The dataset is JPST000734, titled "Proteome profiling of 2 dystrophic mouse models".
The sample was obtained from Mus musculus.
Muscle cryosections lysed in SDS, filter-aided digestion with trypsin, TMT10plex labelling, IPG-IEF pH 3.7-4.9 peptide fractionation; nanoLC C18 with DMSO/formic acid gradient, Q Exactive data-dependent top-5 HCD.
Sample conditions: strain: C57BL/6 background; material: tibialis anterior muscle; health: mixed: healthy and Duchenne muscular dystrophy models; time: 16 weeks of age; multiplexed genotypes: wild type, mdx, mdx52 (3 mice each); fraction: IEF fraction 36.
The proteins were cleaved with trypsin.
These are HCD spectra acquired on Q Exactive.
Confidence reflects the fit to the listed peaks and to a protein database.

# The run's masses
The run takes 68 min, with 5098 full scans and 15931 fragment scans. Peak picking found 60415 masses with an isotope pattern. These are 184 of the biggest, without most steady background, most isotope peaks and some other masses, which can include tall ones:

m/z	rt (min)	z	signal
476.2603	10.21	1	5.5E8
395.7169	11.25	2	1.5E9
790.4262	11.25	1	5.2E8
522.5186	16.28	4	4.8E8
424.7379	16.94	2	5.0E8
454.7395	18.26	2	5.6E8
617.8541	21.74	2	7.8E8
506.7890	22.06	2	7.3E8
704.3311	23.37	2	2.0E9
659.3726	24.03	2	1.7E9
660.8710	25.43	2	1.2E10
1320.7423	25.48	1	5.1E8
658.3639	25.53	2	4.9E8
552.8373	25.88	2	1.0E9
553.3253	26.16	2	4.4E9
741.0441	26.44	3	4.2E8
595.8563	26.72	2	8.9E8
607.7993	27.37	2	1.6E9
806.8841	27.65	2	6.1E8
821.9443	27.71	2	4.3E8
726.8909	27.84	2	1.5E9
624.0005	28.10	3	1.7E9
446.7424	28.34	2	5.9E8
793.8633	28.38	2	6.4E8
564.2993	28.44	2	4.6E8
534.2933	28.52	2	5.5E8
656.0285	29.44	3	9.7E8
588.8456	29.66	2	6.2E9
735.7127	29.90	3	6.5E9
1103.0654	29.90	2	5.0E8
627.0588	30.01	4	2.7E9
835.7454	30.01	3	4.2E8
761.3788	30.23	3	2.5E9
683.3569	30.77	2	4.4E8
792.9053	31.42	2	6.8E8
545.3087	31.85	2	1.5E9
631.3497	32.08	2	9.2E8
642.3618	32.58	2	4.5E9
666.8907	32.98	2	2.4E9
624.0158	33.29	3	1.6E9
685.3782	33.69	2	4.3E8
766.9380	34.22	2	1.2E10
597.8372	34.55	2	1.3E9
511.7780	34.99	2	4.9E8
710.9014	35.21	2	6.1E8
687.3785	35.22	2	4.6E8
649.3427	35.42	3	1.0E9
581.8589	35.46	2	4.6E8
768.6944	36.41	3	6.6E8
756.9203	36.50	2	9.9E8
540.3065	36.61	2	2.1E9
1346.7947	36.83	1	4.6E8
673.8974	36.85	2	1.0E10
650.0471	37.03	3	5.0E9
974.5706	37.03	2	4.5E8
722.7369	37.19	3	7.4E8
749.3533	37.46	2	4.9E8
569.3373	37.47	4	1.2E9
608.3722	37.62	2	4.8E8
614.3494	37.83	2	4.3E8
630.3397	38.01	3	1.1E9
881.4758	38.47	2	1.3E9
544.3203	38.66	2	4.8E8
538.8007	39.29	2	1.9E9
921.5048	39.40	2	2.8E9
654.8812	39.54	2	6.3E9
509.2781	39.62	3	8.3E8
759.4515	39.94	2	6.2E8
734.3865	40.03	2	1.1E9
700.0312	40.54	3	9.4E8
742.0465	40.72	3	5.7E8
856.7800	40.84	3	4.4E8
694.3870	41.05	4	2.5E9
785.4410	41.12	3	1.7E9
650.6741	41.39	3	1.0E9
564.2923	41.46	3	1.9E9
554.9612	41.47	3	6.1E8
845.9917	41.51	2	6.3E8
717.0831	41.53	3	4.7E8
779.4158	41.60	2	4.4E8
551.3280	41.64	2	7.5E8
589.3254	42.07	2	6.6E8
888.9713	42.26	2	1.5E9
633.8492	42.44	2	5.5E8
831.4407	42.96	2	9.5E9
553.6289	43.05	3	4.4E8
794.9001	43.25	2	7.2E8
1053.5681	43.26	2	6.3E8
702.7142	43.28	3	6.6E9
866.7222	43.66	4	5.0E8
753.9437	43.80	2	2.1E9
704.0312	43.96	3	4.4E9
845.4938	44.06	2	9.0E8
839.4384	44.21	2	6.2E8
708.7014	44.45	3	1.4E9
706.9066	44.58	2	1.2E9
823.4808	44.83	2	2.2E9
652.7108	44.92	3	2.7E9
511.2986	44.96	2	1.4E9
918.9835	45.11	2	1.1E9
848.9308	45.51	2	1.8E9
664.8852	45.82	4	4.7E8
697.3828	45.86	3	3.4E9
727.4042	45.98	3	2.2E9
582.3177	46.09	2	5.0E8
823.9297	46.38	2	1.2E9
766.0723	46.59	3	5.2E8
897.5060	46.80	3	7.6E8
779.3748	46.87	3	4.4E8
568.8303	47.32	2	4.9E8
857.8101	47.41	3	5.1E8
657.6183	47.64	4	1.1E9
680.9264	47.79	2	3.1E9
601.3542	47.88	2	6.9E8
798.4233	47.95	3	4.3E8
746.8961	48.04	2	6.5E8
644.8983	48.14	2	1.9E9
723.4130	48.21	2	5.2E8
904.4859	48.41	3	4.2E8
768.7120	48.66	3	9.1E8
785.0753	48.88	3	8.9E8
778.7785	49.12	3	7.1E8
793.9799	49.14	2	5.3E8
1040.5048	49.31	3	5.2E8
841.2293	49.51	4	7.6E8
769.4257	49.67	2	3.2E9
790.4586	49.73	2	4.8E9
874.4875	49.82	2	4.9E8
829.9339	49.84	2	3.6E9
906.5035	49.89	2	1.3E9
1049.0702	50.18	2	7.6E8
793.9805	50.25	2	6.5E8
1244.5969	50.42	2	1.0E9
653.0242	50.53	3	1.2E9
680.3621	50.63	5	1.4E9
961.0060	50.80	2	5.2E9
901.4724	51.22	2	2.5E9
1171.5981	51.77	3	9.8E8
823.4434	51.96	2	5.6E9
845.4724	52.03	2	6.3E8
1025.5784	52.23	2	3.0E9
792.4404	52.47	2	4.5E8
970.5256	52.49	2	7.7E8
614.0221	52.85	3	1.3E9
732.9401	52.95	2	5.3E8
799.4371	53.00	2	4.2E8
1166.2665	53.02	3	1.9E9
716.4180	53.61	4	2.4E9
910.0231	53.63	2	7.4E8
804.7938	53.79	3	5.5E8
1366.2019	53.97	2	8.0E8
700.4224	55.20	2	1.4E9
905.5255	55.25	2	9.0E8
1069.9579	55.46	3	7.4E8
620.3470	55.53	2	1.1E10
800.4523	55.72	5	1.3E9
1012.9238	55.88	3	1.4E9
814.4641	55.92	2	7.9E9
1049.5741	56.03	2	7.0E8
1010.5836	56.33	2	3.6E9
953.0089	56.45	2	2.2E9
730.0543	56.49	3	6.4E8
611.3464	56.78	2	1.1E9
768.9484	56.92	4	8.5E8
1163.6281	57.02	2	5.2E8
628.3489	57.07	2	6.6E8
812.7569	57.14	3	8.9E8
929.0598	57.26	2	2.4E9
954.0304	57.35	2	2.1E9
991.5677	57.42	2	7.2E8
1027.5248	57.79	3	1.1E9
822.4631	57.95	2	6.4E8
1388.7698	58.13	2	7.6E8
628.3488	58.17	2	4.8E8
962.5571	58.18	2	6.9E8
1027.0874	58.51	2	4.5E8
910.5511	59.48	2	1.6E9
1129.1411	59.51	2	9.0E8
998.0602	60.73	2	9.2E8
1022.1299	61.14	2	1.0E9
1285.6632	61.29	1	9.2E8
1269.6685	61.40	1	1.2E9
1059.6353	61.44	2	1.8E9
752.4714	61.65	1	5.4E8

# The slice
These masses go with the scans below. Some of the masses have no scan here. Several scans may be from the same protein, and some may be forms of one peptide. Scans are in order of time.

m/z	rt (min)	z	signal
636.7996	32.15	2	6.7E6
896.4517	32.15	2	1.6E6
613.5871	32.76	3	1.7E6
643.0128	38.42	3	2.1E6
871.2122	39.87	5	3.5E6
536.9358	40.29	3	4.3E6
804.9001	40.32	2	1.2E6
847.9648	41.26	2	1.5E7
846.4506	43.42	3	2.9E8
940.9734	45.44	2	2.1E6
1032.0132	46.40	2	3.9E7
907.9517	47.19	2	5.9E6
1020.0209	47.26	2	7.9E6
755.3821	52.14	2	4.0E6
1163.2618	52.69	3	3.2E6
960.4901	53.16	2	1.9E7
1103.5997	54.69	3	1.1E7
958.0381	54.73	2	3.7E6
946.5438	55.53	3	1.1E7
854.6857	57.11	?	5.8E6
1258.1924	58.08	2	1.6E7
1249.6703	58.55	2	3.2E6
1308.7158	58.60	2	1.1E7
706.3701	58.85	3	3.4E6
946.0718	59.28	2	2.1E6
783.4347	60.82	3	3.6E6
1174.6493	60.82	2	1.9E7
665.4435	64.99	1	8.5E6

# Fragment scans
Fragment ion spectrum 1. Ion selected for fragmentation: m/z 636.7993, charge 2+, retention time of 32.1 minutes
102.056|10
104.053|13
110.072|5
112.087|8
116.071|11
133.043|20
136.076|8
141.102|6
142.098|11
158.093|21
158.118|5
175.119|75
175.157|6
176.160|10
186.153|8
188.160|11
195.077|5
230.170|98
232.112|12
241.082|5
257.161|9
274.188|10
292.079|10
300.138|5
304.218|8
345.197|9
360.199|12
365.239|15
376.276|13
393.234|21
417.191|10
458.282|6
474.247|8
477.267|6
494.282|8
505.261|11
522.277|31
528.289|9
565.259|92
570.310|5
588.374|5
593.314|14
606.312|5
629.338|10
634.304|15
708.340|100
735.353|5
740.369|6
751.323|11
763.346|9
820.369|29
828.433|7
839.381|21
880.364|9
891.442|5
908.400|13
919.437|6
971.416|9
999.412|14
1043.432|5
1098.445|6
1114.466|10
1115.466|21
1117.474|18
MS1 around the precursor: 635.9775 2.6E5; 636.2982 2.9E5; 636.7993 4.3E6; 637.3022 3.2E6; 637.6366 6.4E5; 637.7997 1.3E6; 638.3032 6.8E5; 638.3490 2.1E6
Explained peaks:
102.056 → imm E
104.053 → imm M
112.087 → imm R-NH3
133.043 → imm C(cam)
136.076 → imm Y
158.093 → y1-NH3
175.119 → y1
230.170 → cleaved tag
257.161 → y2-NH3
274.188 → y2
292.079 → int MC[+57.0215]
365.239 → a1
393.234 → b1
417.191 → y3-NH3
494.282 → a2
522.277 → b2
565.259 → y4
593.314 → b3
708.340 → b4
751.323 → y6
839.381 → b5
880.364 → y7
971.416 → a6
999.412 → b6
Best match: [+229.1629]-YEADMC[+57.0215]VR
Confidence: confident
Protein: 1-acyl-sn-glycerol-3-phosphate acyltransferase gamma (Agpat3, Q9D517)

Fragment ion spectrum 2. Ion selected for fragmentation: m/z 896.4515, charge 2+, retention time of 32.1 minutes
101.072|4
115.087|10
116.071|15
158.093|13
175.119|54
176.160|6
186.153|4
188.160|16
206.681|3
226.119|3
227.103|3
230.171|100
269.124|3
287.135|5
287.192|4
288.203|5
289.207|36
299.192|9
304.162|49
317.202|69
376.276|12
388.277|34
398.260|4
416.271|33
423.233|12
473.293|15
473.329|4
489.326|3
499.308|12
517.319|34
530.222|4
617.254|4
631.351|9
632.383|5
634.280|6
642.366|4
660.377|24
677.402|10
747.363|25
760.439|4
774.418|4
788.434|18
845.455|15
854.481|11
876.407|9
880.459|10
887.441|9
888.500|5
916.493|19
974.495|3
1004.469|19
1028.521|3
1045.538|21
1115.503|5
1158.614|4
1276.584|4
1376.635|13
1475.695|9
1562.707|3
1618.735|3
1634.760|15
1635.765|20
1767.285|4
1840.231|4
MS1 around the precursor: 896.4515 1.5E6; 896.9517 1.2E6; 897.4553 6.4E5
Explained peaks:
101.072 → imm Q
158.093 → y1-NH3
175.119 → y1
230.171 → cleaved tag
287.135 → y2-NH3
289.207 → a1
304.162 → y2
317.202 → b1
388.277 → a2
398.260 → b2-H2O
416.271 → b2
489.326 → a3
499.308 → b3-H2O
517.319 → b3
530.222 → y4-NH3
617.254 → y5-NH3
632.383 → a4
634.280 → y5
642.366 → b4-H2O
660.377 → b4
747.363 → y6
760.439 → a5
788.434 → b5
845.455 → b6
876.407 → y7
887.441 → parent-H2O^2
888.500 → a7
916.493 → b7
1004.469 → y9
1045.538 → b8
1115.503 → y10-NH3
1158.614 → b9
1376.635 → y12
1475.695 → y13
Best match: [+229.1629]-SVTE[+14.0157]QGAELSNEER
Confidence: probable
Protein: 14-3-3 protein zeta/delta (Ywhaz, P63101)

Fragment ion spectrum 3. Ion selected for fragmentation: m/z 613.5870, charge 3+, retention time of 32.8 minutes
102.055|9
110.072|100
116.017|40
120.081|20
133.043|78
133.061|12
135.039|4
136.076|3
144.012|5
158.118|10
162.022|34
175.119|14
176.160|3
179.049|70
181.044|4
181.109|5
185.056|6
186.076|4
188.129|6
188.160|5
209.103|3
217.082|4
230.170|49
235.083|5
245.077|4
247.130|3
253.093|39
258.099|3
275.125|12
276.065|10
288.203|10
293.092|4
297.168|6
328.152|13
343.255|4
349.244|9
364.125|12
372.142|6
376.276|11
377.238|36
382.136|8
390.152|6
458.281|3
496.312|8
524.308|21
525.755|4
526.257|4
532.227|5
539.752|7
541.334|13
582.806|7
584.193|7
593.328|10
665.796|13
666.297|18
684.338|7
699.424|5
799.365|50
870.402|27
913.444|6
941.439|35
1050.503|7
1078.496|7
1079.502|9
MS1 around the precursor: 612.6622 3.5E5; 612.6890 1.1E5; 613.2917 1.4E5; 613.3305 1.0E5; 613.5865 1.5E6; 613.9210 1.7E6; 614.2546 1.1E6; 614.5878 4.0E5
Explained peaks:
102.055 → imm E
110.072 → imm H
120.081 → imm F
133.043 → imm C(cam)
179.049 → y1
181.109 → int AH-CO
209.103 → int AH
217.082 → int ES
230.170 → cleaved tag
245.077 → int DE
247.130 → int HH-CO
253.093 → int HD
275.125 → int HH
276.065 → y2-NH3
293.092 → y2
349.244 → a1
364.125 → int HDE-H2O
377.238 → b1
382.136 → int HDE
390.152 → int HHD
496.312 → a2
524.308 → b2
539.752 → b7^2
665.796 → b9^2
666.297 → b9^2 iso1
684.338 → b3
799.365 → b4
870.402 → b5
913.444 → a6
941.439 → b6
1050.503 → a7
1078.496 → b7
1079.502 → b7 iso1
Best match: [+229.1629]-FFC[+57.0215]DAAHHDESNC[+57.0215]
Confidence: confident
Protein: Formin-like protein 3 (Fmnl3, Q6ZPF4)

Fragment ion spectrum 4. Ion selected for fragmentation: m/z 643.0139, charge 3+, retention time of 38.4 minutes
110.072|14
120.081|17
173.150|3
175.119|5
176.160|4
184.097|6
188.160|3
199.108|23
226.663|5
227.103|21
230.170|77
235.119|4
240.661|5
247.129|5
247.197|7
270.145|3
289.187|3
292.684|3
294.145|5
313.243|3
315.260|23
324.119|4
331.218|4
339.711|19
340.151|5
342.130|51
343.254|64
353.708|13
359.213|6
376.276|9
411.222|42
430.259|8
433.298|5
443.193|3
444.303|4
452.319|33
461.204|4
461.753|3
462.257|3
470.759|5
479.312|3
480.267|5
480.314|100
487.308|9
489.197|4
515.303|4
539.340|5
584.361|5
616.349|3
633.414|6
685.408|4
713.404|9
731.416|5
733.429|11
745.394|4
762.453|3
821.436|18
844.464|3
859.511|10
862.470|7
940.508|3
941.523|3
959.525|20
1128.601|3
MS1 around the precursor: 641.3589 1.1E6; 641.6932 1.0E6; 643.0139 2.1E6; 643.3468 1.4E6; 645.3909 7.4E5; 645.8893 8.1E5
Explained peaks:
110.072 → imm H
120.081 → imm F
199.108 → int PE-CO
227.103 → int PE
230.170 → cleaved tag
235.119 → int HP
240.661 → b2^2
289.187 → b3^2
315.260 → a1
324.119 → int PED-H2O
342.130 → int PED
343.254 → b1
353.708 → b4^2
376.276 → y1
411.222 → b5^2
452.319 → a2
480.267 → y5^2
480.314 → b2
487.308 → y2-H2O
489.197 → int PEDF
733.429 → y3
821.436 → b5
844.464 → y4-H2O
862.470 → y4
941.523 → y5-H2O
959.525 → y5
Best match: [+229.1629]-LHPEDFPEK[+100.0160]EK[+229.1629]
Confidence: probable
Protein: NADH dehydrogenase [ubiquinone] 1 subunit C2 (Ndufc2, Q9CQ54)

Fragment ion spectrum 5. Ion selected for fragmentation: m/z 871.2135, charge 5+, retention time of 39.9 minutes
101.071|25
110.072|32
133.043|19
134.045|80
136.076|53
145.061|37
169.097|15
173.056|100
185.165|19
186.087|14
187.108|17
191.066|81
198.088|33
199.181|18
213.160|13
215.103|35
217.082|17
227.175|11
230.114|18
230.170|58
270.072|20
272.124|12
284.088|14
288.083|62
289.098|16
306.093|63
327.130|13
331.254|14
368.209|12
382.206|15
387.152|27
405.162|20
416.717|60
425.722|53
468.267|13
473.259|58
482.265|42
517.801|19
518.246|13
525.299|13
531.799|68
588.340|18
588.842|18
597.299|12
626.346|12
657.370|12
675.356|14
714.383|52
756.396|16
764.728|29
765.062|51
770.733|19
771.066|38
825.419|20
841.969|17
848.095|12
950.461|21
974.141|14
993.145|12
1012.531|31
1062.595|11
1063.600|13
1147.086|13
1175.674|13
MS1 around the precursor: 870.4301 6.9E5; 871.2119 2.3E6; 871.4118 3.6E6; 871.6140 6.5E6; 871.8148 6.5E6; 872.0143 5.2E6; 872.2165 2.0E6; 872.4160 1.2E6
Explained peaks:
101.071 → imm Q
110.072 → imm H
133.043 → imm C(cam)
134.045 → y1
136.076 → imm Y
173.056 → y2-H2O
185.165 → int LV-CO
186.087 → int QG
187.108 → int DV-CO
191.066 → y2
199.181 → int LL-CO
213.160 → int LV
215.103 → int DV
217.082 → int DT
227.175 → int LL
230.114 → int TQ
230.170 → cleaved tag
272.124 → int VDG
288.083 → y3-H2O
289.098 → int C[+57.0215]Q
306.093 → y3
382.206 → b5^2
387.152 → y4-H2O
405.162 → y4
416.717 → b6-H2O^2
425.722 → b6^2
473.259 → b7-H2O^2
482.265 → b7^2
518.246 → y5
525.299 → b3
531.799 → b8^2
588.340 → b9^2
588.842 → b9^2 iso1
626.346 → b4
675.356 → b16^3
714.383 → b11^2
770.733 → b19^3
771.066 → b19^3 iso1
841.969 → b13^2
1012.531 → b16^2
1062.595 → b8
1063.600 → b8 iso1
1147.086 → b19-NH3^2
1175.674 → b9
Best match: [+229.1629]-HGTTHSLVIHDVRPEDQGTYSC[+57.0215]QAGQDSADTQLLVDGD
Confidence: probable
Protein: Obscurin-like protein 1 (Obsl1, D3YYU8)

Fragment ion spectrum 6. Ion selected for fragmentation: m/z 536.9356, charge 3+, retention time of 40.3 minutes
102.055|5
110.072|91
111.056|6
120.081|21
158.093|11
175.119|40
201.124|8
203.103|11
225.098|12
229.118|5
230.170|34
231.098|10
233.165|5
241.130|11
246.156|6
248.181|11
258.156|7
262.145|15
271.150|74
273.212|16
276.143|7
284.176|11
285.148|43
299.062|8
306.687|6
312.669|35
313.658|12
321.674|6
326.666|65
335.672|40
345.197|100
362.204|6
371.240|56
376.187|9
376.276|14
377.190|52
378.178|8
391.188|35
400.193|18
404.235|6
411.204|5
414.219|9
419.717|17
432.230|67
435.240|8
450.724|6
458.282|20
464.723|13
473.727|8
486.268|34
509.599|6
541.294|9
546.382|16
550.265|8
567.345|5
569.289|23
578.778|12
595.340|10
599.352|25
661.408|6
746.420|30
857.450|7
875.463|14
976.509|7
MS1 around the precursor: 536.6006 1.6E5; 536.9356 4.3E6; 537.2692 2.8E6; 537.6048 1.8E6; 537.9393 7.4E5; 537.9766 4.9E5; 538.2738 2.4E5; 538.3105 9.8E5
Explained peaks:
102.055 → imm E
110.072 → imm H
120.081 → imm F
158.093 → y1-NH3
175.119 → y1
201.124 → int LD-CO
203.103 → int TE-CO
225.098 → int SH
229.118 → int LD
230.170 → cleaved tag
231.098 → int TE
258.156 → y2-CH4SO
276.143 → b3-H2O^2
285.148 → b3^2
326.666 → b4-H2O^2
335.672 → b4^2
345.197 → b1
371.240 → y3-CH4SO
376.187 → int FLD
391.188 → b5-H2O^2
400.193 → b5^2
404.235 → a2
414.219 → b2-H2O
432.230 → b2
435.240 → y3
464.723 → b6-H2O^2
473.727 → b6^2
486.268 → y4-CH4SO
541.294 → a3
550.265 → y4
569.289 → b3
578.778 → b8-H2O^2
599.352 → y5-CH4SO
746.420 → y6-CH4SO
875.463 → y7-CH4SO
976.509 → y8-CH4SO
Best match: [+229.1629]-N[+0.9840]SHTEFLDIM[+15.9949]R
Confidence: confident
Protein: Deoxyribonuclease TATDN1 (Tatdn1, Q6P8M1)

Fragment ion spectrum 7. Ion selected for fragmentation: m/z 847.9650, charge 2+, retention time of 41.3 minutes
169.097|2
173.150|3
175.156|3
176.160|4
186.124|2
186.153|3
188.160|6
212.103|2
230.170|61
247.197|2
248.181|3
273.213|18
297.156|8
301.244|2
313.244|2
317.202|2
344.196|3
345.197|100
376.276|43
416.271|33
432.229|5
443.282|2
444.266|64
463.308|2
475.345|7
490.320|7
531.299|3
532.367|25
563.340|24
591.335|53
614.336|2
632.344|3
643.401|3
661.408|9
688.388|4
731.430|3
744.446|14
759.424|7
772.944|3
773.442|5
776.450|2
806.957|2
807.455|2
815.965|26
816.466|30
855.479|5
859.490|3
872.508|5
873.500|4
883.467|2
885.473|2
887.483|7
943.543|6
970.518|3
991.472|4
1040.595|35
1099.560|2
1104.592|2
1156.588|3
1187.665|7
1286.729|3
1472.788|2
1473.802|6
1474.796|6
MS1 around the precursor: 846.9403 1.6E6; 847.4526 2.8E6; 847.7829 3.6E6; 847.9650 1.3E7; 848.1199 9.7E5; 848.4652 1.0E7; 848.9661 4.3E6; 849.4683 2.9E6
Explained peaks:
169.097 → int PA
230.170 → cleaved tag
297.156 → int PAQ
317.202 → a1
344.196 → int VFP
345.197 → b1
376.276 → y1
416.271 → a2
444.266 → b2
475.345 → y2
532.367 → y3
563.340 → a3
591.335 → b3
643.401 → y4-H2O
661.408 → y4
688.388 → b4
731.430 → a5
744.446 → y5-CH4SO
759.424 → b5
815.965 → parent-CH4SO^2
816.466 → parent-CH4SO^2 iso1
859.490 → a6
872.508 → y6-CH4SO
887.483 → b6
943.543 → y7-CH4SO
970.518 → b7-CH4SO
1040.595 → y8-CH4SO
1099.560 → b8-CH4SO
1104.592 → y8
1156.588 → b9-CH4SO
1187.665 → y9-CH4SO
1286.729 → y10-CH4SO
Best match: [+229.1629]-DVFPAQM[+15.9949]EGVK[+229.1629]
Confidence: confident
Protein: Mitochondrial import receptor subunit TOM40B (Tomm40l, Q9CZR3)

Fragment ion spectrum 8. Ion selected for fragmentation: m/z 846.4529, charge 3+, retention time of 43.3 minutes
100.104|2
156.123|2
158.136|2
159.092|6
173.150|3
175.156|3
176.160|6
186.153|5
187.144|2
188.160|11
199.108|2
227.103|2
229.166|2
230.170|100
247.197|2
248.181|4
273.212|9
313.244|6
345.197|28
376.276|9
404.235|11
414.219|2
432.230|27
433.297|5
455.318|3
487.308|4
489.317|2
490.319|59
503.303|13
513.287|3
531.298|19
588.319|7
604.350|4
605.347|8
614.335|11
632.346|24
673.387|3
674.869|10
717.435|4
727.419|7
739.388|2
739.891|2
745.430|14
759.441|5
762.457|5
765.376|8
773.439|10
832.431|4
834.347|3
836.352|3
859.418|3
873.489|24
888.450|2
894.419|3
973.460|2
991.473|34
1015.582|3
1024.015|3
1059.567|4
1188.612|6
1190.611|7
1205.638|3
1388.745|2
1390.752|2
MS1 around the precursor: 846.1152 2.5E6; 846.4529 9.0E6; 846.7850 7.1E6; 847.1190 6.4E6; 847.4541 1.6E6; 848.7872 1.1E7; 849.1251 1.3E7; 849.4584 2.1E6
Explained peaks: none
Best match: unknown

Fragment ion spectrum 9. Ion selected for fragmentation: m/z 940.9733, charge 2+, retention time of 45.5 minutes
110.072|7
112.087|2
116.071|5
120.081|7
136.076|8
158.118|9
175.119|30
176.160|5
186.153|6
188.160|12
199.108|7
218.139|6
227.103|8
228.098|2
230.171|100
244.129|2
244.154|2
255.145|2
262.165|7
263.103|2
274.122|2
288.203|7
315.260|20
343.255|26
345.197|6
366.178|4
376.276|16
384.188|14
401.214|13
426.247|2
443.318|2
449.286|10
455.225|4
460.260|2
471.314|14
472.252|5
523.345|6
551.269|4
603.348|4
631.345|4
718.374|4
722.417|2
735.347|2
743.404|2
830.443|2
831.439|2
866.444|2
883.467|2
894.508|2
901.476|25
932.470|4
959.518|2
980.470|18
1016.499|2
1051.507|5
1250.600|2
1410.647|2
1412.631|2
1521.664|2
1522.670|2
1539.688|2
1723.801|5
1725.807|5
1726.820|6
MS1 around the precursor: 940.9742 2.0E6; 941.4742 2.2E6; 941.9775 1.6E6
Explained peaks:
112.087 → imm R-NH3
120.081 → imm F
175.119 → y1
199.108 → int PE-CO
227.103 → int PE
230.171 → cleaved tag
263.103 → int FD
315.260 → a1
343.255 → b1
384.188 → y3-NH3
401.214 → y3
443.318 → a2
455.225 → y4-NH3
471.314 → b2
472.252 → y4
603.348 → a3
631.345 → b3
718.374 → b4
743.404 → y7
830.443 → y8
831.439 → y8 iso1
883.467 → y9-H2O
901.476 → y9
932.470 → parent-NH3^2
980.470 → b6
1016.499 → y10
1051.507 → b7
1250.600 → y12
1410.647 → y13
1521.664 → y14-NH3
1522.670 → y14-NH3 iso1
Best match: [+229.1629]-IQC[+57.0215]SFDASGTLAPER
Confidence: confident
Protein: Olfactomedin-like protein 3 (Olfml3, Q8BK62)

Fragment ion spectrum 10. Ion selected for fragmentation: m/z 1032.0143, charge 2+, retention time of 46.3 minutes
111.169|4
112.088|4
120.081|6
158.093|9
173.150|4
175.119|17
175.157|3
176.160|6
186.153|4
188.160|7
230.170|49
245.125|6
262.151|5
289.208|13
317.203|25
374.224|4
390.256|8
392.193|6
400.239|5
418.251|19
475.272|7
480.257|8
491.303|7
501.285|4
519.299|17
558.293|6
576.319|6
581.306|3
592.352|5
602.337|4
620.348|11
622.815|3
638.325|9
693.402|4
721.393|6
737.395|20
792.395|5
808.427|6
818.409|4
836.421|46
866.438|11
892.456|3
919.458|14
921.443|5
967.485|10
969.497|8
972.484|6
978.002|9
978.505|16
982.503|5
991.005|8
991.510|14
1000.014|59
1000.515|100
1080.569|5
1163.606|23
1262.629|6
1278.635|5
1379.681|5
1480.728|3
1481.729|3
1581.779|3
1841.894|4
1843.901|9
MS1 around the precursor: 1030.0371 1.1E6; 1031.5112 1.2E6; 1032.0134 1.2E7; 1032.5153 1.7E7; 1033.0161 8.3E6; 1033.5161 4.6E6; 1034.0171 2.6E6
Explained peaks:
112.088 → imm R-NH3
120.081 → imm F
158.093 → y1-NH3
175.119 → y1
230.170 → cleaved tag
245.125 → y2-NH3
262.151 → y2
289.208 → a1
317.203 → b1
390.256 → a2
392.193 → y3-NH3
400.239 → b2-H2O
418.251 → b2
480.257 → y4
491.303 → a3
501.285 → b3-H2O
519.299 → b3
581.306 → y5
592.352 → a4
602.337 → b4-H2O
620.348 → b4
638.325 → y6
693.402 → a5
721.393 → b5
737.395 → y7
808.427 → a6
818.409 → b6-H2O
836.421 → b6
866.438 → y8
919.458 → b7-CH4SO
967.485 → y9
1000.014 → parent-CH4SO^2
1000.515 → parent-CH4SO^2 iso1
1080.569 → y10
1163.606 → y11-CH4SO
1262.629 → b10-CH4SO
1278.635 → y12-CH4SO
1379.681 → y13-CH4SO
1480.728 → y14-CH4SO
1481.729 → y14-CH4SO iso1
1581.779 → y15-CH4SO
Best match: [+229.1629]-STTTTDM[+15.9949]ITEVGTAFSR
Confidence: confident
Protein: ATP-dependent (S)-NAD(P)H-hydrate dehydratase (Naxd, Q9CZ42)

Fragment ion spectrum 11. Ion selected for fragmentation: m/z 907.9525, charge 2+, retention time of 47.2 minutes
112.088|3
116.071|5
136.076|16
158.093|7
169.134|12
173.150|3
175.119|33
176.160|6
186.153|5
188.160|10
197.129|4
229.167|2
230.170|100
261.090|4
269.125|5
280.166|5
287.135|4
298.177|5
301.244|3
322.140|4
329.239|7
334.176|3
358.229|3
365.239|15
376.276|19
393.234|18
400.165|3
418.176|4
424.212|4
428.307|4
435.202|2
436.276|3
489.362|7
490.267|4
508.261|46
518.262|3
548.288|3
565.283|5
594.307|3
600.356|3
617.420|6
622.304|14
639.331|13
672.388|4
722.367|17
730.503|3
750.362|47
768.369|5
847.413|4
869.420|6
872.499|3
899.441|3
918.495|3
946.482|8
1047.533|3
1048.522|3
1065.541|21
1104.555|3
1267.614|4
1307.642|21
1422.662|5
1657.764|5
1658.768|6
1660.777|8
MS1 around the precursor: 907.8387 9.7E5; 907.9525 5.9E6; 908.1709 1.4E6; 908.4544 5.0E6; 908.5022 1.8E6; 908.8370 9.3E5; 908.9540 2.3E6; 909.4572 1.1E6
Explained peaks:
112.088 → imm R-NH3
136.076 → imm Y
158.093 → y1-NH3
169.134 → int PV-CO
175.119 → y1
197.129 → int PV
230.170 → cleaved tag
261.090 → int ME
280.166 → int PVT-H2O
287.135 → y2-NH3
298.177 → int PVT
322.140 → int TGY
334.176 → int GYL
365.239 → a1
393.234 → b1
418.176 → y3-NH3
435.202 → y3
508.261 → b2
518.262 → int PVTGY
548.288 → y4
565.283 → b3
594.307 → a4
622.304 → b4
722.367 → a5
750.362 → b5
768.369 → y6
847.413 → b6
869.420 → y7
899.441 → parent-NH3^2
918.495 → a7
946.482 → b7
1047.533 → b8
1048.522 → y9-NH3
1065.541 → y9
1104.555 → b9
1267.614 → b10
1307.642 → y12
1422.662 → y13
Best match: [+229.1629]-YDGGQPVTGYLMER
Confidence: confident
Protein: Myosin-binding protein C, fast-type (Mybpc2, Q5XKE0)

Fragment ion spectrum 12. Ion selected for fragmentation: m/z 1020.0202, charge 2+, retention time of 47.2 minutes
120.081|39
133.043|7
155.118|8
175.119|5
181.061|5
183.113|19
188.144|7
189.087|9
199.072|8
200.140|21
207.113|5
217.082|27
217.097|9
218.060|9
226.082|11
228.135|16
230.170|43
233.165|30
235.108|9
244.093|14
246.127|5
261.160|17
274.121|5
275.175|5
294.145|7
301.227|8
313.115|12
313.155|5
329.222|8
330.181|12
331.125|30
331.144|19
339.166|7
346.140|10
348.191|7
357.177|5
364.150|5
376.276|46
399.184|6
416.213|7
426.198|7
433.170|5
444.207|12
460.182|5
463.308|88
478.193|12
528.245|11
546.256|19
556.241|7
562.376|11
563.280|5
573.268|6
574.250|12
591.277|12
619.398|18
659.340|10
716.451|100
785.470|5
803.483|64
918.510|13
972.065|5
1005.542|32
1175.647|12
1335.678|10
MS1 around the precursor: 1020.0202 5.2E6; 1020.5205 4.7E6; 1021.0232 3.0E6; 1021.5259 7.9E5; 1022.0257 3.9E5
Explained peaks:
120.081 → imm F
133.043 → imm C(cam)
189.087 → int SE-CO
199.072 → int SE-H2O
200.140 → int NI-CO
207.113 → int FS-CO
217.082 → int SE
217.097 → int FS-H2O
218.060 → int C[+57.0215]G
226.082 → int EN-H2O
228.135 → int NI
230.170 → cleaved tag
233.165 → a2
235.108 → int FS
244.093 → int EN
246.127 → int IC[+57.0215]-CO
261.160 → b2
274.121 → int IC[+57.0215]
313.115 → int SEN-H2O
330.181 → b3-H2O
331.125 → int SEN
331.144 → int IC[+57.0215]G
339.166 → int ENI-H2O
346.140 → int FSE-H2O
348.191 → b3
357.177 → int ENI
364.150 → int FSE
376.276 → y1
444.207 → int SENI
463.308 → y2
478.193 → int FSEN
562.376 → y3
563.280 → a5
573.268 → b5-H2O
574.250 → b5-NH3
591.277 → b5
619.398 → y4
659.340 → y11-H2O^2
716.451 → y5
785.470 → y6-H2O
803.483 → y6
918.510 → y7
1005.542 → y8
1175.647 → y10
1335.678 → y11
Best match: IFSENIC[+57.0215]GLSDSPGVSK[+229.1629]
Confidence: confident
Protein: Myosin-binding protein C, fast-type (Mybpc2, Q5XKE0)

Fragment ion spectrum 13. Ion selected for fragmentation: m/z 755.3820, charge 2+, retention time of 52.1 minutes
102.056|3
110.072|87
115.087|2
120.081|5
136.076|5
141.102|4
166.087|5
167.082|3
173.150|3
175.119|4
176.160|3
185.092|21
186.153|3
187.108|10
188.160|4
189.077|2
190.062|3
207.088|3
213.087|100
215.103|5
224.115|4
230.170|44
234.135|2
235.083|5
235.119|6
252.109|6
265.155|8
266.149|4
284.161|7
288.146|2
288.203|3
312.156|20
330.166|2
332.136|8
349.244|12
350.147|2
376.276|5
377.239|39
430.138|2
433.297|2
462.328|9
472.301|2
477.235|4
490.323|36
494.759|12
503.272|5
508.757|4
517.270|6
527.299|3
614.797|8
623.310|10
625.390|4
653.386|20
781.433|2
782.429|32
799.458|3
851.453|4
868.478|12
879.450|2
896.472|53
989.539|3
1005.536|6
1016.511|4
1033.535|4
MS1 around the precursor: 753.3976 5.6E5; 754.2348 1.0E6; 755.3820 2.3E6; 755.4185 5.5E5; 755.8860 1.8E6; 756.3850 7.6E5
Explained peaks:
102.056 → imm E
110.072 → imm H
120.081 → imm F
136.076 → imm Y
166.087 → y1
185.092 → int PD-CO
187.108 → int DV-CO
213.087 → int PD
215.103 → int DV
224.115 → int NH-CO
230.170 → cleaved tag
235.119 → int HP
252.109 → int NH
265.155 → y2
312.156 → int PDV
349.244 → a1
350.147 → int HPD
377.239 → b1
462.328 → a2
477.235 → y4
490.323 → b2
508.757 → b6-NH3^2
517.270 → b6^2
614.797 → b8-NH3^2
623.310 → b8^2
625.390 → a3
653.386 → b3
782.429 → b4
868.478 → a5
879.450 → b5-NH3
896.472 → b5
1005.536 → a6
1016.511 → b6-NH3
1033.535 → b6
Best match: [+229.1629]-FIYENHPDVF
Confidence: confident
Protein: Myozenin-1 (Myoz1, Q9JK37)

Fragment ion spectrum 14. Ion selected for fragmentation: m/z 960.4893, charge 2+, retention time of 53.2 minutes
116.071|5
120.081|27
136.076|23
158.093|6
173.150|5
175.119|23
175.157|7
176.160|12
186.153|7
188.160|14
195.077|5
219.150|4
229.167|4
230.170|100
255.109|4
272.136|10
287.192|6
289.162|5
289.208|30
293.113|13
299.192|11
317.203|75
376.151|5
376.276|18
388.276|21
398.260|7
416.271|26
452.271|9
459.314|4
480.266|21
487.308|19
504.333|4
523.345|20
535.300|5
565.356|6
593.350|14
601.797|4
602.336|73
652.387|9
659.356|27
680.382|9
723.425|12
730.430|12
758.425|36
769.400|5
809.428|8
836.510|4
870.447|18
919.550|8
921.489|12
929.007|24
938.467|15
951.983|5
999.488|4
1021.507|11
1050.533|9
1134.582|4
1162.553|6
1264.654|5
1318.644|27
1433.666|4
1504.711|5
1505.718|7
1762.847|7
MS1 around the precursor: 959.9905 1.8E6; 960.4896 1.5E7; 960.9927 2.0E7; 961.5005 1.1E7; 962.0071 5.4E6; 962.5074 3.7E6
Explained peaks:
120.081 → imm F
136.076 → imm Y
158.093 → y1-NH3
175.119 → y1
230.170 → cleaved tag
272.136 → y2-NH3
289.162 → y2
289.208 → a1
293.113 → int YE
317.203 → b1
388.276 → a2
398.260 → b2-H2O
416.271 → b2
459.314 → a3
487.308 → b3
535.300 → y4
602.336 → b4
659.356 → b5
730.430 → a6
758.425 → b6
769.400 → y6
870.447 → y7
921.489 → b7
951.983 → parent-NH3^2
999.488 → y8
1050.533 → b8
1162.553 → y9
1318.644 → y11
1433.666 → y12
1504.711 → y13
1505.718 → y13 iso1
Best match: [+229.1629]-SVADGVYETSFFVNR
Confidence: confident
Protein: H-2 class II histocompatibility antigen, A-B alpha chain (H2-Aa, P14434)

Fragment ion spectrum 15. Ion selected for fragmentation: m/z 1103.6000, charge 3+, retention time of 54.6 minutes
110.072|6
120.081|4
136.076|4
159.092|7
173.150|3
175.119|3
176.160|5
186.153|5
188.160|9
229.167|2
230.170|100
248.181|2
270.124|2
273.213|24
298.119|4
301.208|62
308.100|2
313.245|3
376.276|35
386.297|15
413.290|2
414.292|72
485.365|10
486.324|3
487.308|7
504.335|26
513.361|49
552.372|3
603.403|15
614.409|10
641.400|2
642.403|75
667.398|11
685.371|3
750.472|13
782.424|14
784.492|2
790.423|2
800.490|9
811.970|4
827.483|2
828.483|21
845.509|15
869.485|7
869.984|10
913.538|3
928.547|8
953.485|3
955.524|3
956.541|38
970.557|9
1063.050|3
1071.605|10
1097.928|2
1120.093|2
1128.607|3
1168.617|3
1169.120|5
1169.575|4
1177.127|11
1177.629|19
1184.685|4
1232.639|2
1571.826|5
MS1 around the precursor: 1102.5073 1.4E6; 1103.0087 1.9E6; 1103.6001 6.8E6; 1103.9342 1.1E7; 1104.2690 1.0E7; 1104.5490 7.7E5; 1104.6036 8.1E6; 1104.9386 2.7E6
Explained peaks:
120.081 → imm F
136.076 → imm Y
159.092 → imm W
230.170 → cleaved tag
273.213 → a1
301.208 → b1
376.276 → y1
386.297 → a2
414.292 → b2
485.365 → a3
486.324 → y2-H2O
487.308 → y2-NH3
504.335 → y2
513.361 → b3
552.372 → int PPK[+229.1629]
603.403 → y3
614.409 → a4
642.403 → b4
667.398 → int PPK[+229.1629]D
685.371 → int PK[+229.1629]DD
750.472 → y4
782.424 → int PPK[+229.1629]DD
800.490 → a5
811.970 → b10^2
828.483 → b5
869.485 → b11^2
869.984 → b11^2 iso1
913.538 → y5
928.547 → a6
956.541 → b6
970.557 → y6
1063.050 → b15^2
1071.605 → y7
1097.928 → parent-NH3^3
1120.093 → y16-NH3^2
1128.607 → y16^2
1168.617 → y17-NH3^2
1169.120 → y17-NH3^2 iso1
1177.127 → y17^2
1177.629 → y17^2 iso1
1184.685 → y8
1232.639 → y18-NH3^2
1571.826 → y12
Best match: [+229.1629]-ALVEWQPPK[+229.1629]DDGNSEITGYFVQK[+229.1629]
Confidence: confident
Protein: Myosin-binding protein C, fast-type (Mybpc2, Q5XKE0)

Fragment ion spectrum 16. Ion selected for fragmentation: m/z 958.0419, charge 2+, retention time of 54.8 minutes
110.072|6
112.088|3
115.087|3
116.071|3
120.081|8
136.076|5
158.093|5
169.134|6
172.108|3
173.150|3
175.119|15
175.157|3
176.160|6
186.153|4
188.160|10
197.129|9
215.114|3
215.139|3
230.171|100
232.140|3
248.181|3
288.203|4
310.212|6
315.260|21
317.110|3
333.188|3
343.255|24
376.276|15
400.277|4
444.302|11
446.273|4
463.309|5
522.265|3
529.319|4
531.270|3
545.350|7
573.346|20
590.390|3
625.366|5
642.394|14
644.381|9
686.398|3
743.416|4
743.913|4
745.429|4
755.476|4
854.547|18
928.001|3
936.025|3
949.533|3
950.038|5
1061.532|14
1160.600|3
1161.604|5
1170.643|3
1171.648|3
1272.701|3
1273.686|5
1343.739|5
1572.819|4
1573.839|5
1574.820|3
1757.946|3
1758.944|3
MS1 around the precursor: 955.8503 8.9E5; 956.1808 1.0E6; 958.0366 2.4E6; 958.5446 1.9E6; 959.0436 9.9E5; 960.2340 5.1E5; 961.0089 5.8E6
Explained peaks:
112.088 → imm R-NH3
158.093 → y1-NH3
169.134 → int PV-CO
175.119 → y1
197.129 → int PV
215.114 → y2-NH3
215.139 → int LT
230.171 → cleaved tag
232.140 → y2
310.212 → int VLP
315.260 → a1
317.110 → int SND
333.188 → y3
343.255 → b1
444.302 → b2
446.273 → y4
573.346 → b3
625.366 → y6-NH3
642.394 → y6
644.381 → b4
745.429 → b5
755.476 → y7
854.547 → y8
949.533 → parent-NH3^2
950.038 → parent-NH3^2 iso1
1061.532 → b8
1160.600 → b9
1170.643 → y11
1171.648 → y11 iso1
1273.686 → b10
1572.819 → y15
Best match: [+229.1629]-ITEATSNDVLPVLTGR
Confidence: confident
Protein: Type II inositol 3,4-bisphosphate 4-phosphatase (Inpp4b, Q6P1Y8)

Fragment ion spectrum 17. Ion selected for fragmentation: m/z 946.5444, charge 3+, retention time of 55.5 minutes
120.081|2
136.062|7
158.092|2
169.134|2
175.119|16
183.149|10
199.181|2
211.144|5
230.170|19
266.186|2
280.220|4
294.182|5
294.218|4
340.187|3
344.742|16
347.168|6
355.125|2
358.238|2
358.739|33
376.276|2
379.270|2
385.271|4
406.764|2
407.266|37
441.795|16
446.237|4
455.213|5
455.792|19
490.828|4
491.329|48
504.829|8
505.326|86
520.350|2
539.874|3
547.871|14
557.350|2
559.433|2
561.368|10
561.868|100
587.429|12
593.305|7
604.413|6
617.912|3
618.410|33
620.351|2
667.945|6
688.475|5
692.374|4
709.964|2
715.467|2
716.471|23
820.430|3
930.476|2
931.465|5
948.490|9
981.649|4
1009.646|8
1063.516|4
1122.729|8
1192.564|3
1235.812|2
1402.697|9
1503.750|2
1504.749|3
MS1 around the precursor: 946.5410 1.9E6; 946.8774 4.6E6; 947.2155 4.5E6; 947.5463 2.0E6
Explained peaks:
120.081 → imm F
158.092 → y1-NH3
175.119 → y1
183.149 → int PL-CO
211.144 → int PL
230.170 → cleaved tag
294.182 → int PPV
294.218 → b1^2
340.187 → int PLE
347.168 → y3
358.739 → b2^2
407.266 → b3^2
446.237 → y4
455.213 → int PLED
455.792 → b4^2
505.326 → b5^2
520.350 → int PPVLI
559.433 → a1
561.868 → b6^2
587.429 → b1
593.305 → y5
618.410 → b7^2
667.945 → b8^2
688.475 → a2
692.374 → y6
716.471 → b2
820.430 → y7
930.476 → y8-H2O
931.465 → y8-NH3
948.490 → y8
981.649 → a5
1009.646 → b5
1063.516 → y9
1122.729 → b6
1192.564 → y10
1235.812 → b7
1402.697 → y12
1503.750 → y13
1504.749 → y13 iso1
Best match: [+229.1629]-K[+229.1629]EPPVLIVTPLEDQQVFVGDR
Confidence: confident
Protein: Myosin-binding protein C, fast-type (Mybpc2, Q5XKE0)

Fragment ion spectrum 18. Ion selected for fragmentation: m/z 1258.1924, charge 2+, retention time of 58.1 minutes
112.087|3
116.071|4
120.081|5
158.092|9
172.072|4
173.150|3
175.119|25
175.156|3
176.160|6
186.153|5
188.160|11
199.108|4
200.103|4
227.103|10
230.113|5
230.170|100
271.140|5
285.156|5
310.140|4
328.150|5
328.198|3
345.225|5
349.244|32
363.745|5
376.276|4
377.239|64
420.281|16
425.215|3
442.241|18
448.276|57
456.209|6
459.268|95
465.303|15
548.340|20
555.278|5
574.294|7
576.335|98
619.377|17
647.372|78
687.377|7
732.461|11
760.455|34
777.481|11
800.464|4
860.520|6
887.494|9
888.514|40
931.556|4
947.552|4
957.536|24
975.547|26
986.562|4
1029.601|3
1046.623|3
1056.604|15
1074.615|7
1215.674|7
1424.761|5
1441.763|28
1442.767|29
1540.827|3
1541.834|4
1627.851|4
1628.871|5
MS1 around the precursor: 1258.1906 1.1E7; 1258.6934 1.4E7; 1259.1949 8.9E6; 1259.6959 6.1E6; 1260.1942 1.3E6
Explained peaks:
112.087 → imm R-NH3
120.081 → imm F
158.092 → y1-NH3
172.072 → int NG
175.119 → y1
199.108 → int PE-CO
200.103 → int AQ
227.103 → int PE
230.113 → int TQ
230.170 → cleaved tag
271.140 → int AQA
285.156 → int NGL
310.140 → int PET-H2O
328.150 → int PET
328.198 → y3-NH3
345.225 → y3
349.244 → a1
377.239 → b1
420.281 → a2
442.241 → y4-NH3
448.276 → b2
456.209 → int PETQ
459.268 → y4
548.340 → a3
555.278 → int PETQV
574.294 → y5
576.335 → b3
619.377 → a4
647.372 → b4
687.377 → y6
732.461 → a5
760.455 → b5
800.464 → y7
860.520 → a6
887.494 → y8
888.514 → b6
947.552 → a7
957.536 → b7-H2O
975.547 → b7
986.562 → y9
1046.623 → a8
1056.604 → b8-H2O
1074.615 → b8
1215.674 → y11
1441.763 → y13
1442.767 → y13 iso1
1540.827 → y14
1541.834 → y14 iso1
1627.851 → y15
1628.871 → b13
Best match: [+229.1629]-FAQALQSVPETQVSILDNGLR
Confidence: confident
Protein: Cytochrome b-c1 complex subunit 1, mitochondrial (Uqcrc1, Q9CZ13)

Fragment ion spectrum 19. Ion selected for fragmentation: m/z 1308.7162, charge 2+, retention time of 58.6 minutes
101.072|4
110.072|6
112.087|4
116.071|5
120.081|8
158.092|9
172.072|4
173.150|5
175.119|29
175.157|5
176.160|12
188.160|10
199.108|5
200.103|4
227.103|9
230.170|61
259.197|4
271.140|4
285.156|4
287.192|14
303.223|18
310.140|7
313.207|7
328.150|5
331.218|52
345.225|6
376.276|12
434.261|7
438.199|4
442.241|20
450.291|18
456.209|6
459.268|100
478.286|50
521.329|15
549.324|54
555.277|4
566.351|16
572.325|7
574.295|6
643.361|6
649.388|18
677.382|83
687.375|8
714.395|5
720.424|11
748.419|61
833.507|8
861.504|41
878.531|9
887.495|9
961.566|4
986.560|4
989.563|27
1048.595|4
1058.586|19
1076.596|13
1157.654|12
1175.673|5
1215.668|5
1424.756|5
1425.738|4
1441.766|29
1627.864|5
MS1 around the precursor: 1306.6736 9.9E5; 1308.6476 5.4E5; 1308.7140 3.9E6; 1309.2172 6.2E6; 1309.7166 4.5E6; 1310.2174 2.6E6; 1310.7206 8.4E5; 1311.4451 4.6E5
Against scan 18, the neutral mass is about 101.05 Da heavier. The peaks in common include that scan's y4, y5, y6, y8, y9, y11, y13 and y15. Shifted by that mass: that scan's b1 to 478.286 (b2 here), b2 to 549.324 (b3 here), b3 to 677.382 (b4 here), b4 to 748.419 (b5 here), b5 to 861.504 (b6 here).
Explained peaks:
101.072 → imm Q
112.087 → imm R-NH3
120.081 → imm F
158.092 → y1-NH3
172.072 → int NG
175.119 → y1
199.108 → int PE-CO
200.103 → int AQ
227.103 → int PE
230.170 → cleaved tag
271.140 → int AQA
285.156 → int NGL
303.223 → a1
310.140 → int PET-H2O
328.150 → int PET
331.218 → b1
345.225 → y3
442.241 → y4-NH3
450.291 → a2
456.209 → int PETQ
459.268 → y4
478.286 → b2
521.329 → a3
549.324 → b3
555.277 → int PETQV
574.295 → y5
649.388 → a4
677.382 → b4
687.375 → y6
720.424 → a5
748.419 → b5
833.507 → a6
861.504 → b6
887.495 → y8
961.566 → a7
986.560 → y9
989.563 → b7
1048.595 → a8
1058.586 → b8-H2O
1076.596 → b8
1157.654 → b9-H2O
1175.673 → b9
1215.668 → y11
1441.766 → y13
1627.864 → y15
Best match: [+229.1629]-TFAQALQSVPETQVSILDNGLR
Confidence: confident
Protein: Cytochrome b-c1 complex subunit 1, mitochondrial (Uqcrc1, Q9CZ13)

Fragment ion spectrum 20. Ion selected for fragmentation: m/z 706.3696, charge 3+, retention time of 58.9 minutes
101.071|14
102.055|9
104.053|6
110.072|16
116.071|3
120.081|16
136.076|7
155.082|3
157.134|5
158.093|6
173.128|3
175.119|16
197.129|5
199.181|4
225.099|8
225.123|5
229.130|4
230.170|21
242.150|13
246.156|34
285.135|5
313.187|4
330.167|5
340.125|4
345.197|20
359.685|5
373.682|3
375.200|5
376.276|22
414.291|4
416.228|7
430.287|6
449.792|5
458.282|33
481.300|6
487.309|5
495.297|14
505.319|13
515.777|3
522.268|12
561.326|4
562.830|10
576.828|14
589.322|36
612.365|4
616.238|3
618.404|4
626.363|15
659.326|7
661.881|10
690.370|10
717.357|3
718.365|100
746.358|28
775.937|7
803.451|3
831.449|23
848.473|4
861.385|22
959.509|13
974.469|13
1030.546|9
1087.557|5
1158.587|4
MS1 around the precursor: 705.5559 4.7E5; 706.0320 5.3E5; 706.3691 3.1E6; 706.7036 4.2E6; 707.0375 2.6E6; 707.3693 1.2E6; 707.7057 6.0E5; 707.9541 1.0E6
Explained peaks:
101.071 → imm Q
102.055 → imm E
104.053 → imm M
110.072 → imm H
120.081 → imm F
158.093 → y1-NH3
175.119 → y1
225.099 → int SH
229.130 → y2-NH3
230.170 → cleaved tag
242.150 → int LQ
246.156 → y2
285.135 → int HF
313.187 → int LQA
330.167 → y5^2
340.125 → int DSH
345.197 → b1
373.682 → y6^2
375.200 → y3
430.287 → a2
458.282 → b2
522.268 → y4
561.326 → a3
589.322 → b3
659.326 → y5
690.370 → a4
718.365 → b4
746.358 → y6
803.451 → a5
831.449 → b5
861.385 → y7
959.509 → b6
974.469 → y8
1030.546 → b7
1087.557 → y9
1158.587 → y10
Best match: [+229.1629]-DLMELQALIDSHFEAR
Confidence: confident
Protein: Troponin T, fast skeletal muscle (Tnnt3, Q9QZ47)

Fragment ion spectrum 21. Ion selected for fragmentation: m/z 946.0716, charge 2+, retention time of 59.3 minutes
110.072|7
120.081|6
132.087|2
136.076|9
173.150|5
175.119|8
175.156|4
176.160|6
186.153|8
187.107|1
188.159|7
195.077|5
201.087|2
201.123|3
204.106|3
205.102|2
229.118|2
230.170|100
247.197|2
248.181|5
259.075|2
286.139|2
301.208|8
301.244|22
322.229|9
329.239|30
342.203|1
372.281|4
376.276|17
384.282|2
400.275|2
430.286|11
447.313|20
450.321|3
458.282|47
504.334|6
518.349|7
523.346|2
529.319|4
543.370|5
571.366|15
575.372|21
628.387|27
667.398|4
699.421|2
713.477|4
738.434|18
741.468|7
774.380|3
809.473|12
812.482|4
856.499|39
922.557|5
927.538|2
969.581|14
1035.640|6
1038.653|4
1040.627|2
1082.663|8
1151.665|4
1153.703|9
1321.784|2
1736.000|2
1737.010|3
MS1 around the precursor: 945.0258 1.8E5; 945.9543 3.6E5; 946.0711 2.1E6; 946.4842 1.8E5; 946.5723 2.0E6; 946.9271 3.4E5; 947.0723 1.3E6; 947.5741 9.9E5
Explained peaks:
136.076 → imm Y
201.123 → int ID-CO
229.118 → int ID
230.170 → cleaved tag
286.139 → int GID
301.244 → a1
329.239 → b1
342.203 → int IDL
430.286 → a2
447.313 → y2
458.282 → b2
518.349 → y3
543.370 → a3
571.366 → b3
575.372 → y4
628.387 → b4
713.477 → a5
738.434 → y5
741.468 → b5
809.473 → y6
856.499 → b6
922.557 → y7
969.581 → b7
1035.640 → y8
1082.663 → b8
1153.703 → b9
Best match: [+229.1629]-VELGIDLLAYGAK[+229.1629]A
Confidence: confident
Protein: Myozenin-1 (Myoz1, Q9JK37)

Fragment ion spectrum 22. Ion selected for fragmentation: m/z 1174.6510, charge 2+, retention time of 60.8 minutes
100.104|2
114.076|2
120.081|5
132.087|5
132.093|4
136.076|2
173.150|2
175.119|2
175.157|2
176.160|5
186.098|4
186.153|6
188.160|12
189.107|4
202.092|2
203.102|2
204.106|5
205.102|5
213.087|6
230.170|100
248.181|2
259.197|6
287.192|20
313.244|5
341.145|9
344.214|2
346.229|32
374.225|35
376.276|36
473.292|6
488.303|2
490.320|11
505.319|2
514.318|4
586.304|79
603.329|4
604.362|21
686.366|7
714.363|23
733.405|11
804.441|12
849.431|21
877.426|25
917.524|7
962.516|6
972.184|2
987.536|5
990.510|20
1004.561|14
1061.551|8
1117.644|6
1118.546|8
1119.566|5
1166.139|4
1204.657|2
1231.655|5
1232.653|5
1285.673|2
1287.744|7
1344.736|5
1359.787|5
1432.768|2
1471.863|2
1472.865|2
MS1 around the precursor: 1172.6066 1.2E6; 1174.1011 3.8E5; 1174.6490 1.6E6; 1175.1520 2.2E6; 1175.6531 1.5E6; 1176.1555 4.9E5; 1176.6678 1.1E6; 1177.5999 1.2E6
Explained peaks:
136.076 → imm Y
213.087 → int PD
230.170 → cleaved tag
259.197 → a1
287.192 → b1
341.145 → int PDQ
346.229 → a2
374.225 → b2
376.276 → y1
473.292 → y2-NH3
490.320 → y2
586.304 → b4
604.362 → y3
686.366 → a5
714.363 → b5
733.405 → y4
804.441 → y5
849.431 → a6
877.426 → b6
917.524 → y6
962.516 → a7
987.536 → y7-NH3
990.510 → b7
1004.561 → y7
1061.551 → b8
1117.644 → y8
1166.139 → parent-NH3^2
1231.655 → b10
1232.653 → b10 iso1
1287.744 → y10
1344.736 → b11
1471.863 → y12
1472.865 → y12 iso1
Best match: [+229.1629]-GSPDQYLAGLLSLAENNK[+229.1629]
Confidence: confident
Protein: Deoxyribonuclease TATDN1 (Tatdn1, Q6P8M1)

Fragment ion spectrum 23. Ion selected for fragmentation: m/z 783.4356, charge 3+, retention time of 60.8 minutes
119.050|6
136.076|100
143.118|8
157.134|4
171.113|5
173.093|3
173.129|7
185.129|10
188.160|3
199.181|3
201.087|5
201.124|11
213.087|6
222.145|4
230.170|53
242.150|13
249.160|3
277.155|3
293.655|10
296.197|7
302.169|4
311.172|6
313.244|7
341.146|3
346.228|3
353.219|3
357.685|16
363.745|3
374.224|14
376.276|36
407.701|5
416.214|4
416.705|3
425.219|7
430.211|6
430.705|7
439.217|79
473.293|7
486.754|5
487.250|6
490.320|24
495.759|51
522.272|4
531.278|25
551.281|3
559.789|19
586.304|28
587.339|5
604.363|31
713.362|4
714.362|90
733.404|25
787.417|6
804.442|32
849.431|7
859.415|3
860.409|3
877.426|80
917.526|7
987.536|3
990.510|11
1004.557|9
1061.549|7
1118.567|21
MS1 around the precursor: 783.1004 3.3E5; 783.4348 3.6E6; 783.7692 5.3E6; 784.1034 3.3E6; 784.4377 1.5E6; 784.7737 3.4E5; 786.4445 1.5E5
Same neutral mass as scan 22, in a different charge state and at about the same time. Shared peaks include scan 22's b8, y1, y2, y3, y4, y5, y6 and y7.
Explained peaks:
136.076 → imm Y
143.118 → int GL-CO
157.134 → int LA-CO
171.113 → int GL
173.093 → int AE-CO
173.129 → int LS-CO
185.129 → int LA
201.087 → int AE
201.124 → int LS
213.087 → int PD
230.170 → cleaved tag
242.150 → int LAG
249.160 → int YL-CO
277.155 → int YL
341.146 → int PDQ
346.228 → a2
374.224 → b2
376.276 → y1
473.293 → y2-NH3
490.320 → y2
586.304 → b4
587.339 → y3-NH3
604.363 → y3
714.362 → b5
733.404 → y4
787.417 → y5-NH3
804.442 → y5
849.431 → a6
859.415 → b6-H2O
877.426 → b6
917.526 → y6
987.536 → y7-NH3
990.510 → b7
1004.557 → y7
1061.549 → b8
1118.567 → b9
Best match: [+229.1629]-GSPDQYLAGLLSLAENNK[+229.1629]
Confidence: confident
Protein: Deoxyribonuclease TATDN1 (Tatdn1, Q6P8M1)

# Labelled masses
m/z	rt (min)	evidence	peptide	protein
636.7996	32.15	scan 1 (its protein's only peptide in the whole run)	[+229.1629]-YEADMC[+57.0215]VR	Agpat3 (rests on one peptide)
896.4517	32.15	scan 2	[+229.1629]-SVTE[+14.0157]QGAELSNEER	Ywhaz
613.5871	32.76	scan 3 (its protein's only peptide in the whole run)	[+229.1629]-FFC[+57.0215]DAAHHDESNC[+57.0215]	Fmnl3 (rests on one peptide)
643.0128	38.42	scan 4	[+229.1629]-LHPEDFPEK[+100.0160]EK[+229.1629]	Ndufc2
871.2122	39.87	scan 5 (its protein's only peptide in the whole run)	[+229.1629]-HGTTHSLVIHDVRPEDQGTYSC[+57.0215]QAGQDSADTQLLVDGD	Obsl1 (rests on one peptide)
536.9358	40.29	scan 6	[+229.1629]-N[+0.9840]SHTEFLDIM[+15.9949]R	Tatdn1
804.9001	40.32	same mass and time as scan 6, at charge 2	[+229.1629]-N[+0.9840]SHTEFLDIM[+15.9949]R	Tatdn1
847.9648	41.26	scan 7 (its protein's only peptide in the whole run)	[+229.1629]-DVFPAQM[+15.9949]EGVK[+229.1629]	Tomm40l (rests on one peptide)
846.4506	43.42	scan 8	unknown	-
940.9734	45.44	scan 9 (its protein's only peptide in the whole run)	[+229.1629]-IQC[+57.0215]SFDASGTLAPER	Olfml3 (rests on one peptide)
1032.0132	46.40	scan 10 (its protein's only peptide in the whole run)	[+229.1629]-STTTTDM[+15.9949]ITEVGTAFSR	Naxd (rests on one peptide)
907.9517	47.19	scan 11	[+229.1629]-YDGGQPVTGYLMER	Mybpc2
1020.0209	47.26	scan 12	IFSENIC[+57.0215]GLSDSPGVSK[+229.1629]	Mybpc2
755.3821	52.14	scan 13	[+229.1629]-FIYENHPDVF	Myoz1
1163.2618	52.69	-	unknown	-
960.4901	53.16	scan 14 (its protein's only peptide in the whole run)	[+229.1629]-SVADGVYETSFFVNR	H2-Aa (rests on one peptide)
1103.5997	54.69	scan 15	[+229.1629]-ALVEWQPPK[+229.1629]DDGNSEITGYFVQK[+229.1629]	Mybpc2
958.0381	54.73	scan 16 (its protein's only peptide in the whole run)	[+229.1629]-ITEATSNDVLPVLTGR	Inpp4b (rests on one peptide)
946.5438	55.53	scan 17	[+229.1629]-K[+229.1629]EPPVLIVTPLEDQQVFVGDR	Mybpc2
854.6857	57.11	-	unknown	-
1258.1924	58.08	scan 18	[+229.1629]-FAQALQSVPETQVSILDNGLR	Uqcrc1
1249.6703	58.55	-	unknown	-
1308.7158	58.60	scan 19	[+229.1629]-TFAQALQSVPETQVSILDNGLR	Uqcrc1
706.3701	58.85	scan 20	[+229.1629]-DLMELQALIDSHFEAR	Tnnt3
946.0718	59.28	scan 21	[+229.1629]-VELGIDLLAYGAK[+229.1629]A	Myoz1
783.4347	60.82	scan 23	[+229.1629]-GSPDQYLAGLLSLAENNK[+229.1629]	Tatdn1
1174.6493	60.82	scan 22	[+229.1629]-GSPDQYLAGLLSLAENNK[+229.1629]	Tatdn1
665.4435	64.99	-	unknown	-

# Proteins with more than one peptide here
- Scans 6, 22 and 23: 2 peptides of Deoxyribonuclease TATDN1 (Tatdn1, Q6P8M1). These scans cover residues 87-104 and 152-162 of its 295 residues.
- Scans 11, 12, 15 and 17: 4 peptides of Myosin-binding protein C, fast-type (Mybpc2, Q5XKE0). These scans cover residues 337-357, 659-672, 944-966 and 1001-1017 of its 1136 residues.
- Scans 13 and 21: 2 peptides of Myozenin-1 (Myoz1, Q9JK37). These scans cover residues 70-79 and 197-210 of its 296 residues.
- Scans 18 and 19: 2 peptides of Cytochrome b-c1 complex subunit 1, mitochondrial (Uqcrc1, Q9CZ13). These scans cover residues 37-58 of its 480 residues.